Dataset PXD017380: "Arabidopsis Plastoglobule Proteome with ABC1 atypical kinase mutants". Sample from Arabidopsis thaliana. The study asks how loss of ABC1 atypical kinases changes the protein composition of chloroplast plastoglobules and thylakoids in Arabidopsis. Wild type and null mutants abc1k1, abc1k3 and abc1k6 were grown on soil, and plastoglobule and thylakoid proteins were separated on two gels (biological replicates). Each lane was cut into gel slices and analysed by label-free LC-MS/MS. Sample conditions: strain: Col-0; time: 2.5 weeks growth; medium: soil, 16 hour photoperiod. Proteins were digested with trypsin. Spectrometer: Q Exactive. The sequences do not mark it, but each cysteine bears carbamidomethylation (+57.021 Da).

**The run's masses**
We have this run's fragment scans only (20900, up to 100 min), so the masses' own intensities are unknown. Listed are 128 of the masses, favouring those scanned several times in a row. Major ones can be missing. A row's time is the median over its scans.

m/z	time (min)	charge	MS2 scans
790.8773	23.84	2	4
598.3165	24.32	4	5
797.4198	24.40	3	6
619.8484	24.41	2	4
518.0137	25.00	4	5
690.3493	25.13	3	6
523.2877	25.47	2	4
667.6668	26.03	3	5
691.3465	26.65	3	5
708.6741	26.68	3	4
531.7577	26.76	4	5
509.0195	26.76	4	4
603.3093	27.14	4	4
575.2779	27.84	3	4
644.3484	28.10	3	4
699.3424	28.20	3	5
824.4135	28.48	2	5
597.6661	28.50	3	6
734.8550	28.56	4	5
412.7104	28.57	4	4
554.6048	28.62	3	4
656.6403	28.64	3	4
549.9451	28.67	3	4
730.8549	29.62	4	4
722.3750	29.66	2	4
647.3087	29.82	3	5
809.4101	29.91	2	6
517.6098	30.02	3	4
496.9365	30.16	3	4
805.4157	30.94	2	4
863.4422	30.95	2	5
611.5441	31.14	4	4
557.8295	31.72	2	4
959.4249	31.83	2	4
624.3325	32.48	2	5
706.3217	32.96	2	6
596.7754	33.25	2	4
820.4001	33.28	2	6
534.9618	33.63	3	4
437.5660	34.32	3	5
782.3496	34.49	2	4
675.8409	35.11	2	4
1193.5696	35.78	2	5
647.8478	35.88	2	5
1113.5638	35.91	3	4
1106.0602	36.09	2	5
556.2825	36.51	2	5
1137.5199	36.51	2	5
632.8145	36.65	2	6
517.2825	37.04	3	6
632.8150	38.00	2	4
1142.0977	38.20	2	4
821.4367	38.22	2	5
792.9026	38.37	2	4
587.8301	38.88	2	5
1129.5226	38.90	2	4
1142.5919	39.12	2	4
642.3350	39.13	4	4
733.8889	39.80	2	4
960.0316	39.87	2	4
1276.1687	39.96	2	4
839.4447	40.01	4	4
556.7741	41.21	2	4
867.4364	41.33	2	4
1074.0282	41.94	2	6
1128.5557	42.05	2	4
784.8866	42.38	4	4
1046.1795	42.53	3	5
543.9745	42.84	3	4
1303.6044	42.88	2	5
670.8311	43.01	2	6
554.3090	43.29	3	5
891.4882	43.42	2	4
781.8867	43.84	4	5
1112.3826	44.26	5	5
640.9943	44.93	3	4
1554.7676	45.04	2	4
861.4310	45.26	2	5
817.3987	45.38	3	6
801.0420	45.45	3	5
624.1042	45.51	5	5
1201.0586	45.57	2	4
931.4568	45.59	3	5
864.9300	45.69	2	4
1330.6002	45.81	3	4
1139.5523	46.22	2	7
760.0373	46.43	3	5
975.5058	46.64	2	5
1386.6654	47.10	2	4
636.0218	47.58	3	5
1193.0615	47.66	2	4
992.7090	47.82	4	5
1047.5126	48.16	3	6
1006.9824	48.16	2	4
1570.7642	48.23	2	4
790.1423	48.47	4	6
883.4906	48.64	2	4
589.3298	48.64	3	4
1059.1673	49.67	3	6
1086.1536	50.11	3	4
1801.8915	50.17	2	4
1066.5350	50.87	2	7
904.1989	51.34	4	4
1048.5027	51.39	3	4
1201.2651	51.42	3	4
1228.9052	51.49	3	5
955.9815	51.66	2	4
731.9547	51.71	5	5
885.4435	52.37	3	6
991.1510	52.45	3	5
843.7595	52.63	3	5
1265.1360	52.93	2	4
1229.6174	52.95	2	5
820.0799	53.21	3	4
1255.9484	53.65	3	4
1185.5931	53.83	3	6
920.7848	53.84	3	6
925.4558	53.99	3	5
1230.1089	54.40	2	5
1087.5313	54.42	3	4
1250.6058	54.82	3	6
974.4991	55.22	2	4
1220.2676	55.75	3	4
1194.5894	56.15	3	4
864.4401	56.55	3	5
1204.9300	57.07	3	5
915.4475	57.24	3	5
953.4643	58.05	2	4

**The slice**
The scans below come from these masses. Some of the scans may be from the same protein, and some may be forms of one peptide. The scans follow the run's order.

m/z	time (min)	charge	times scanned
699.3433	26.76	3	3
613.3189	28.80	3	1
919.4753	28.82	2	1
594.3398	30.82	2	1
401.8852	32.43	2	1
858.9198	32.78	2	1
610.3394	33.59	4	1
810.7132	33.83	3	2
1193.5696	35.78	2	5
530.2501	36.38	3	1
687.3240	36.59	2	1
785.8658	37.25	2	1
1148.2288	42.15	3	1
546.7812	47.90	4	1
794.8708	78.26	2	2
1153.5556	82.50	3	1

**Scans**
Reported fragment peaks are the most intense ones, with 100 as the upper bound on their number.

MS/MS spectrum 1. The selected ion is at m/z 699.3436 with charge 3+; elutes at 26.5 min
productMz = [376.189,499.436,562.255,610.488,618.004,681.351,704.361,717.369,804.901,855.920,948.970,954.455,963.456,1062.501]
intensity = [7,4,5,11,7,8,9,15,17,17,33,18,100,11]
Annotation: nothing assigned
ID: no peptide assigned

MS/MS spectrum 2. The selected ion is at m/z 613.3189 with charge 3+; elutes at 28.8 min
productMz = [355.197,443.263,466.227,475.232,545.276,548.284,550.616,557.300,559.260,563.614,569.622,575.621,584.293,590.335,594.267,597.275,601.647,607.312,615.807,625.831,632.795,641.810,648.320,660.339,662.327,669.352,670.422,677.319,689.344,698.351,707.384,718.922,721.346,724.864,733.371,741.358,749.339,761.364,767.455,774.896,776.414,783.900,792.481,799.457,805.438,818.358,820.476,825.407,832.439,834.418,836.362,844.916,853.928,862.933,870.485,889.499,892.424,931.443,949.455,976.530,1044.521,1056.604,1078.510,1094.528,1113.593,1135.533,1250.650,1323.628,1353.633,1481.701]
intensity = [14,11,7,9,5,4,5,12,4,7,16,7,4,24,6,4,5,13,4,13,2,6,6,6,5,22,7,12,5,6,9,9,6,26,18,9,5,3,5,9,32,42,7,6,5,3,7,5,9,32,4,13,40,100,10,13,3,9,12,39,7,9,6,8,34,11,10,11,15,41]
Annotation:
y4: 443.263
y5: 590.335
y6: 776.414
y7: 889.499
y8: 976.530
y9: 1113.593
y9 2+: 557.300
y10: 1250.650
y10 2+: 625.831
y11 2+: 669.352
y12 2+: 733.371
y13 2+: 783.900
y14 2+: 834.418
y15 2+: 862.933
b9: 949.455
b9 2+: 475.232
b12 2+: 698.351
y11-H2O 2+: 660.339
y13-H2O 2+: 774.896
y15-H2O 2+: 853.928
b4-H2O: 355.197
b9-H2O: 931.443
b9-H2O 2+: 466.227
b10-H2O: 1044.521
b11-H2O 2+: 615.807
b12-H2O 2+: 689.344
b13-H2O 2+: 724.864
precursor-H2O 3+: 607.312
ID: LGTTQSHHSLWFAQPK
Estimated confidence: very strong, 99%
Alternative assignments: none

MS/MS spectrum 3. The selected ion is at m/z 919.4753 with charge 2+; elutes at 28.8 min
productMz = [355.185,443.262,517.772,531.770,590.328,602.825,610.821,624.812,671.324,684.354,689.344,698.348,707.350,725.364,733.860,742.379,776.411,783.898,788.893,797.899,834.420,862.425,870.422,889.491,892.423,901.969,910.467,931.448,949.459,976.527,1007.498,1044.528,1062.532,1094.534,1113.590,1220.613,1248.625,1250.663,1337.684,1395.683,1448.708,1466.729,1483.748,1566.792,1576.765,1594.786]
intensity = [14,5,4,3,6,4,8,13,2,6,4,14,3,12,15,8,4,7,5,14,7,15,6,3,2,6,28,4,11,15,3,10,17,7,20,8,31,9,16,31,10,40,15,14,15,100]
Same neutral mass as scan 2, in a different charge state and at about the same time. Recurring here: scan 2's y5, y6, y7, y8, y9, y10, y13 2+ and y14 2+.
Annotation:
y4: 443.262
y5: 590.328
y6: 776.411
y7: 889.491
y8: 976.527
y9: 1113.590
y10: 1250.663
y11: 1337.684
y13: 1566.792
y13 2+: 783.898
y14 2+: 834.420
b7: 725.364
b8: 862.425
b9: 949.459
b10: 1062.532
b10 2+: 531.770
b11: 1248.625
b11 2+: 624.812
b12: 1395.683
b12 2+: 698.348
b13: 1466.729
b13 2+: 733.860
b14: 1594.786
b14 2+: 797.899
b7-H2O: 707.350
b9-H2O: 931.448
b10-H2O: 1044.528
b12-H2O 2+: 689.344
b13-H2O: 1448.708
b14-H2O: 1576.765
b14-H2O 2+: 788.893
precursor-H2O 2+: 910.467
ID: LGTTQSHHSLWFAQPK
Estimated confidence: very strong, 99%
Alternative assignments: none

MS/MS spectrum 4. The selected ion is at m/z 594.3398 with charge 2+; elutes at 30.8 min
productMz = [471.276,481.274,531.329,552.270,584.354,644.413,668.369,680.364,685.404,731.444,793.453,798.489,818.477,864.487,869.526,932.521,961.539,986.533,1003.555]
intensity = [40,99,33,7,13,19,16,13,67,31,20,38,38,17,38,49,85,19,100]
Annotation:
y5: 531.329
y6: 644.413
y7: 731.444
y8: 818.477
y9: 932.521
y10: 1003.555
y10-NH3: 986.533
ID: AIANSSIGVSLR
Estimated confidence: strong, 90%
Alternative assignments: none
Probably mixed in: IIPALKEEFK, charge 2, m/z 594.36; its peaks: y4 552.270, y5 680.364, y6 793.453, y7 864.487, y8 961.539

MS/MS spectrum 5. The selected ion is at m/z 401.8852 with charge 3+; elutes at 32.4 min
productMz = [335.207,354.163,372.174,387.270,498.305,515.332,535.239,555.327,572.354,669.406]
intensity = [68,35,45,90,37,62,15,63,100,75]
Annotation:
y3: 387.270
y4: 515.332
y5: 572.354
y6: 669.406
y6 2+: 335.207
b3: 372.174
b4: 535.239
y4-NH3: 498.305
y5-NH3: 555.327
b3-H2O: 354.163
ID: EIEYPGQVLR
Estimated confidence: very strong, 99%
Alternative assignments: none

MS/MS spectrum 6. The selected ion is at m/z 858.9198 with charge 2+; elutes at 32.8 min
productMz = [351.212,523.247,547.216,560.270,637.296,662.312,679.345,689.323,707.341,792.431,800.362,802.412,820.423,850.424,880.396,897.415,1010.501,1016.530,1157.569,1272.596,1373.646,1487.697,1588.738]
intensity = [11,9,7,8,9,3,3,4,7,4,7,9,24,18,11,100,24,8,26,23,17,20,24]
Annotation:
y6: 637.296
y7: 800.362
y8: 897.415
y9: 1010.501
y10: 1157.569
y11: 1272.596
y12: 1373.646
y13: 1487.697
y14: 1588.738
b5: 560.270
b6: 707.341
b7: 820.423
y8-NH3: 880.396
b6-H2O: 689.323
b7-H2O: 802.412
a6: 679.345
a7: 792.431
int. PYNGD: 547.216
ID: KTNTDFLPYNGDGFK
Estimated confidence: very strong, 99%
Alternative assignments: none

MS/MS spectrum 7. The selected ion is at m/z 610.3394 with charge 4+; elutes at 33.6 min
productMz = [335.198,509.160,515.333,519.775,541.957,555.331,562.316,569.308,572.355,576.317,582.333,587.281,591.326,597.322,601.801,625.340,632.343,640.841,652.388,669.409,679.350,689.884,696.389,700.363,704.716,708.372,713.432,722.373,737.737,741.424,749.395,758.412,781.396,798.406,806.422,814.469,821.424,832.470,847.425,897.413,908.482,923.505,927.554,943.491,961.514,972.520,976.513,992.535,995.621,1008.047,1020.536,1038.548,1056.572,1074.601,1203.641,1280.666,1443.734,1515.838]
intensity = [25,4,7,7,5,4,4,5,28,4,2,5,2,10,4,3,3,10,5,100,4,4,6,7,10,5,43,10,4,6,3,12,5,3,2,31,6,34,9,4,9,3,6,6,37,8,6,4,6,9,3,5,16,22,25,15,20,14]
Relative to scan 5, this peptide measures about 1234.69 Da heavier. The peaks in common include that scan's y4, y5 and y6.
Annotation:
y4: 515.333
y5: 572.355
y6: 669.409
y7: 832.470
y8: 961.514
y9: 1074.601
y10: 1203.641
y13: 1515.838
y13 2+: 758.412
y15 2+: 908.482
y16 2+: 972.520
y17 2+: 1008.047
y18 2+: 1056.572
y18 3+: 704.716
y19 3+: 737.737
b8: 923.505
y5-NH3: 555.331
y6-NH3: 652.388
y14-H2O 2+: 806.422
int. PAKWN: 597.322
ID: VQVPAKWNPSKEIEYPGQVLR
Estimated confidence: very strong, 99%
Alternative assignments: none

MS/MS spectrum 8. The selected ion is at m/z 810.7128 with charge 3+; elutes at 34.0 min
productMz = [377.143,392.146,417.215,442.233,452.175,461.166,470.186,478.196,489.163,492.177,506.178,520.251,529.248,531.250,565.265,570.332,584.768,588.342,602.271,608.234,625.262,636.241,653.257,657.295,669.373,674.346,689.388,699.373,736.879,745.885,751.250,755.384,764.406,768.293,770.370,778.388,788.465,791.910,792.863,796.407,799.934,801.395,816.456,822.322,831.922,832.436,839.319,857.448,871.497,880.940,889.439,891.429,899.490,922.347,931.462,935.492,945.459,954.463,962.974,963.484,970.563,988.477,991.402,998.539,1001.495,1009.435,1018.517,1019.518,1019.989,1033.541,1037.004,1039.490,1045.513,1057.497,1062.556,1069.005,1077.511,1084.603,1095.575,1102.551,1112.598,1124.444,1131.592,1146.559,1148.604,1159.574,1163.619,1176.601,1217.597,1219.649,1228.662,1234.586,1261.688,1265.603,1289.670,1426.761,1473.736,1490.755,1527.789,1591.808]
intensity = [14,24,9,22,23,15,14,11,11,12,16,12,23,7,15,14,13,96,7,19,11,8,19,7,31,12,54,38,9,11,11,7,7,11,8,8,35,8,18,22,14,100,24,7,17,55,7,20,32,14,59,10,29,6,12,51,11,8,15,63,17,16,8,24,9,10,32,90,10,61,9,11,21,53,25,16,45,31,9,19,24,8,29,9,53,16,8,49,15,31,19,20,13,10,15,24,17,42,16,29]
Annotation:
y5: 588.342
y6: 689.388
y7: 788.465
y8: 935.492
y10: 1148.604
y11: 1261.688
y13: 1490.755
y13 2+: 745.885
y14: 1591.808
y14 2+: 796.407
y15 2+: 831.922
y16 2+: 889.439
y17 2+: 962.974
y18 2+: 1019.989
y19 2+: 1077.511
b3: 392.146
b5: 653.257
b6: 768.293
b7: 839.319
y5-H2O: 570.332
y8-CH4SO: 871.497
y9-CH4SO: 970.563
y10-CH4SO: 1084.603
y10-NH3: 1131.592
y13-CH4SO: 1426.761
y13-NH3: 1473.736
y13-H2O 2+: 736.879
y14-CH4SO 2+: 764.406
y17-NH3 2+: 954.463
y19-CH4SO 2+: 1045.513
y19-NH3 2+: 1069.005
b4-NH3: 489.163
b5-NH3: 636.241
b6-NH3: 751.250
b8-H2O: 922.347
a5: 625.262
int. PTDK: 442.233
int. DNFD: 492.177
ID: FEDNFDATS[Formyl]NLNVM[Oxidation]VTPTDKK
Estimated confidence: weak, 45%
Alternative assignments: FEDNFDATSNLNVM[Oxidation]VT[Formyl]PTDKK (very weak, 5%)
Localization is not certain.

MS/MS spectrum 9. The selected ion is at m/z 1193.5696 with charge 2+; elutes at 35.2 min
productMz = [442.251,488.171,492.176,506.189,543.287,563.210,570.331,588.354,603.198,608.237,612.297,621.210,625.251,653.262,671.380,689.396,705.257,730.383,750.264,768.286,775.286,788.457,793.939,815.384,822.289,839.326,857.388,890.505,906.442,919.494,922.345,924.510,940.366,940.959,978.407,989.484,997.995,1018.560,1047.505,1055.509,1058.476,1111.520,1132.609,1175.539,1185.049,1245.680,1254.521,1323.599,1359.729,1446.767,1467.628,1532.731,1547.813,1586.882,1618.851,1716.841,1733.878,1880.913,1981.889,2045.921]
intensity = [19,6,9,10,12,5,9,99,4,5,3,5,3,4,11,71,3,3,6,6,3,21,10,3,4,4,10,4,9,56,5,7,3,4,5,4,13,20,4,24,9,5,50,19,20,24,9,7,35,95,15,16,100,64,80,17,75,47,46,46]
Annotation:
y6: 689.396
y7: 788.457
y8: 919.494
y9: 1018.560
y10: 1132.609
y11: 1245.680
y12: 1359.729
y13: 1446.767
y14: 1547.813
y15: 1618.851
y16: 1733.878
y17: 1880.913
y17 2+: 940.959
y18 2+: 997.995
y19 2+: 1055.509
b4: 506.189
b5: 653.262
b6: 768.286
b7: 839.326
b8: 940.366
b11: 1254.521
b13: 1467.628
y5-H2O: 570.331
y6-H2O: 671.380
y16-NH3: 1716.841
y18-NH3 2+: 989.484
b4-H2O: 488.171
b6-H2O: 750.264
b7-NH3: 822.289
b8-H2O: 922.345
b20-H2O 2+: 1111.520
precursor-NH3 2+: 1185.049
int. DNFD: 492.176
ID: FEDNFDATSNLNVMVTPTDKK
Estimated confidence: very strong, 99%
Alternative assignments: none

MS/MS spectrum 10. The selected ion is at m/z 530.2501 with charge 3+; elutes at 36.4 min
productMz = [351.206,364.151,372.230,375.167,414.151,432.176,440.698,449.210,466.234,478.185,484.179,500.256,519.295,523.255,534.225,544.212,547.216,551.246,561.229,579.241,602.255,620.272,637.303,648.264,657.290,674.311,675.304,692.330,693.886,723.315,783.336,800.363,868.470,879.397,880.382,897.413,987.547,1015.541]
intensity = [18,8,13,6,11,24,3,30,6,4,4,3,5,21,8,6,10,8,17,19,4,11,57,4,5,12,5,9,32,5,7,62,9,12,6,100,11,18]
Compared with scan 6, this peptide measures about 128.10 Da lighter. The peaks in common include scan 6's y6, y7 and y8. Moved by the same mass: scan 6's b5 to 432.176 (b4 here), b6 to 579.241 (b5 here), b7 to 692.330 (b6 here).
Annotation:
y3: 351.206
y4: 466.234
y5: 523.255
y6: 637.303
y7: 800.363
y8: 897.413
y8 2+: 449.210
b4: 432.176
b5: 579.241
b6: 692.330
y6-NH3: 620.272
y7-NH3: 783.336
y8-H2O: 879.397
y8-NH3: 880.382
y8-NH3 2+: 440.698
b5-H2O: 561.229
b6-H2O: 674.311
b6-NH3: 675.304
a5: 551.246
int. TDF: 364.151
int. PYN: 375.167
int. PYNGD: 547.216
ID: TNTDFLPYNGDGFK
Estimated confidence: very strong, 99%
Alternative assignments: none

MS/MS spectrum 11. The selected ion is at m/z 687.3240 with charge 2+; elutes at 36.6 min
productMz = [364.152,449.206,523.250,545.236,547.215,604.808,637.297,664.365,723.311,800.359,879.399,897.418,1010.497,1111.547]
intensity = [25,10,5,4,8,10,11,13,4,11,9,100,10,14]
Relative to scan 10, this peptide measures about 215.10 Da lighter. Recurring here: scan 10's y5, y6, y7, y8 and y8 2+. Moved by the same mass: that scan's b5 to 364.152 (b3 here).
Annotation:
y5: 523.250
y6: 637.297
y7: 800.359
y8: 897.418
y8 2+: 449.206
y9: 1010.497
b3: 364.152
y8-H2O: 879.399
int. PYNGD: 547.215
ID: TDFLPYNGDGFK
Estimated confidence: strong, 90%
Alternative assignments: none

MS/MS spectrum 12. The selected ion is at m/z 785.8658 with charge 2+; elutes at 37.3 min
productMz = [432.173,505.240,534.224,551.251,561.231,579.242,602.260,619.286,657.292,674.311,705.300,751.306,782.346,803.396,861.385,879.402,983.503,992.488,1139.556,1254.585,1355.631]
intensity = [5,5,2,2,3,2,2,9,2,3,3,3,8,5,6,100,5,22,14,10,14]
Relative to scan 10, the neutral mass is about 18.01 Da lighter. The peaks in common include that scan's b4 and b5. Moved by the same mass: that scan's y5 to 505.240, y6 to 619.286, y7 to 782.346, y8 to 879.402.
Annotation:
y5: 505.240
y6: 619.286
y7: 782.346
y8: 879.402
y9: 992.488
y10: 1139.556
y11: 1254.585
y12: 1355.631
b4: 432.173
b5: 579.242
y6-NH3: 602.260
y8-H2O: 861.385
b5-H2O: 561.231
b6-H2O: 674.311
a5: 551.251
ID: TNTDFLPYNGD[Dehydrated]GFK
Estimated confidence: strong, 85%
Alternative assignments: none

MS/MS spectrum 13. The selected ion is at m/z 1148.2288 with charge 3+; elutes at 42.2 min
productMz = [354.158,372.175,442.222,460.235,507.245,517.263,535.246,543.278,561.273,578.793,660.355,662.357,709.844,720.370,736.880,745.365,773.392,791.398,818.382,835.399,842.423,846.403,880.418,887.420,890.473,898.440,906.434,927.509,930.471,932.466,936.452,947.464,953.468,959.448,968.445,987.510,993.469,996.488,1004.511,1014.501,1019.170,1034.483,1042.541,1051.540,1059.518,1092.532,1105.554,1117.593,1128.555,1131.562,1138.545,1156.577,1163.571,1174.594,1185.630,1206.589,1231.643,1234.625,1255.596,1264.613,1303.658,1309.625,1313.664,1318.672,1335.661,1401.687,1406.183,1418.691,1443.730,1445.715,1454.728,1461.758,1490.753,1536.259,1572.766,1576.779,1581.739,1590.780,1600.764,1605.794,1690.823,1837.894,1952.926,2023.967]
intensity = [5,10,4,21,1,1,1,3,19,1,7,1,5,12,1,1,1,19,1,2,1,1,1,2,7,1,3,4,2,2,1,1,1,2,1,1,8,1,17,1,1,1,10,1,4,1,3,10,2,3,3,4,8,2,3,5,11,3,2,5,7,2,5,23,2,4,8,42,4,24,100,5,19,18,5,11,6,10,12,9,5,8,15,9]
Against scan 5, this peptide measures about 2239.03 Da heavier. The peaks in common include that scan's b3 and b4. Shifted by that mass, divided by the ion's charge: scan 5's y6 2+ to 1454.728 (y26 2+ here).
Annotation:
y4: 460.235
y6: 660.355
y7: 791.398
y8: 890.473
y9: 1004.511
y10: 1117.593
y11: 1231.643
y12: 1318.672
y14: 1490.753
y15: 1605.794
y23 2+: 1313.664
y25 2+: 1406.183
y26 2+: 1454.728
y27 2+: 1536.259
y28 2+: 1600.764
b3: 372.175
b4: 535.246
b10: 1185.630
b12: 1461.758
b13: 1576.779
b14: 1690.823
b15: 1837.894
b16: 1952.926
b17: 2023.967
y4-H2O: 442.222
y5-H2O: 543.278
y7-H2O: 773.392
y13-H2O: 1401.687
y14-H2O 2+: 736.880
y22-NH3 2+: 1255.596
y26-H2O 2+: 1445.715
b8-H2O: 898.440
b12-H2O: 1443.730
b16-NH3 2+: 968.445
a4: 507.245
ID: EIEYPGQVLRFEDNFDATSNLNVMVTPTDK
Estimated confidence: very strong, 99%
Alternative assignments: none

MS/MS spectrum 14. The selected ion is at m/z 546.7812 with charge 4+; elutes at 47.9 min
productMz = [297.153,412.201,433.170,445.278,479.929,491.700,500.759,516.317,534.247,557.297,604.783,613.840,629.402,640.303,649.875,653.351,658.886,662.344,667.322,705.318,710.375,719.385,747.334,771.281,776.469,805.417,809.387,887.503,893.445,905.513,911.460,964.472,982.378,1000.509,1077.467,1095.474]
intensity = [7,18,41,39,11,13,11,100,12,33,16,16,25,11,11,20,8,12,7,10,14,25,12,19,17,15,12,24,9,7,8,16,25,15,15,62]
Annotation: nothing assigned
ID: unassigned

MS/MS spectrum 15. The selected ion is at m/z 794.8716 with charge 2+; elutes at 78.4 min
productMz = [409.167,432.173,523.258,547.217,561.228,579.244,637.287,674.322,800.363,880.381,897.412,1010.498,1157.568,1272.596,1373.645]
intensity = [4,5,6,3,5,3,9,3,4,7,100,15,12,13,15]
Same neutral mass as scan 10, at another charge, but 42 min later. Recurring here: that scan's b4, b5, y5, y7 and y8.
Annotation:
y5: 523.258
y7: 800.363
y8: 897.412
y9: 1010.498
y10: 1157.568
y11: 1272.596
y12: 1373.645
b4: 432.173
b5: 579.244
y8-NH3: 880.381
b5-H2O: 561.228
b6-H2O: 674.322
int. PYNGD: 547.217
ID: TNTDFLPYNGDGFK
Estimated confidence: very strong, 99%
Alternative assignments: none

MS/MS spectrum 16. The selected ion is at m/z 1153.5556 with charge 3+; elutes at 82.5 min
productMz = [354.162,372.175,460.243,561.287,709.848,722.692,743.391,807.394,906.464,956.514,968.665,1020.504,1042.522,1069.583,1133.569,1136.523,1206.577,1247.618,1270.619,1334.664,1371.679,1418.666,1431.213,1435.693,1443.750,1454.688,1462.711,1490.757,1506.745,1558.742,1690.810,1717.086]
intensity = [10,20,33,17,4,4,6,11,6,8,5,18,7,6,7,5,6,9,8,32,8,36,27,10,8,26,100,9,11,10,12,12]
Compared with scan 13, this peptide measures about 15.98 Da heavier. Recurring here: scan 13's b3, b14 and y4. Moved by the same mass: that scan's y7 to 807.394, y8 to 906.464, y9 to 1020.504, y10 to 1133.569, y11 to 1247.618.
Annotation:
y4: 460.243
y5: 561.287
y7: 807.394
y8: 906.464
y9: 1020.504
y10: 1133.569
y11: 1247.618
y12: 1334.664
y13: 1435.693
y14: 1506.745
y26 2+: 1462.711
b3: 372.175
b14: 1690.810
y7-CH4SO: 743.391
y10-CH4SO: 1069.583
y13-NH3: 1418.666
y13-NH3 2+: 709.848
y21-H2O 2+: 1206.577
b3-H2O: 354.162
b12-H2O: 1443.750
b13-H2O: 1558.742
ID: EIEYPGQVLRFEDNFDATSNLNVM[Oxidation]VTPTDK
Estimated confidence: strong, 90%
Alternative assignments: none

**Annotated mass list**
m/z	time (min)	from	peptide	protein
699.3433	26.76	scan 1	unknown	-
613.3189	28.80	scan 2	LGTTQSHHSLWFAQPK	rps3
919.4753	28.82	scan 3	LGTTQSHHSLWFAQPK	rps3
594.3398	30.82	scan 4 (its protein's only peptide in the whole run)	AIANSSIGVSLR	LHCB7 (rests on one peptide)
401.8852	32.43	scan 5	EIEYPGQVLR	PSBP1
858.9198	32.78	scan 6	KTNTDFLPYNGDGFK	PSBP1
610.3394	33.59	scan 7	VQVPAKWNPSKEIEYPGQVLR	PSBP1
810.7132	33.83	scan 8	FEDNFDATS[Formyl]NLNVM[Oxidation]VTPTDKK (only a guess)	PSBP1, if the peptide is right
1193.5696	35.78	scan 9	FEDNFDATSNLNVMVTPTDKK	PSBP1
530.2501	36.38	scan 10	TNTDFLPYNGDGFK	PSBP1
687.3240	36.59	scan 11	TDFLPYNGDGFK	PSBP1
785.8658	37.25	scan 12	TNTDFLPYNGD[Dehydrated]GFK	PSBP1
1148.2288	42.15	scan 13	EIEYPGQVLRFEDNFDATSNLNVMVTPTDK	PSBP1
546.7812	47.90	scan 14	unknown	-
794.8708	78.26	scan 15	TNTDFLPYNGDGFK	PSBP1
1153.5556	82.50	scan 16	EIEYPGQVLRFEDNFDATSNLNVM[Oxidation]VTPTDK	PSBP1

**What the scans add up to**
- Scans 5, 6, 7, 9, 10, 11, 12, 13, 15 and 16: 7 peptides of Oxygen-evolving enhancer protein 2-1, chloroplastic (PSBP1, Q42029). These scans cover residues 90-146 of its 263 residues. Scan 8 may belong here too.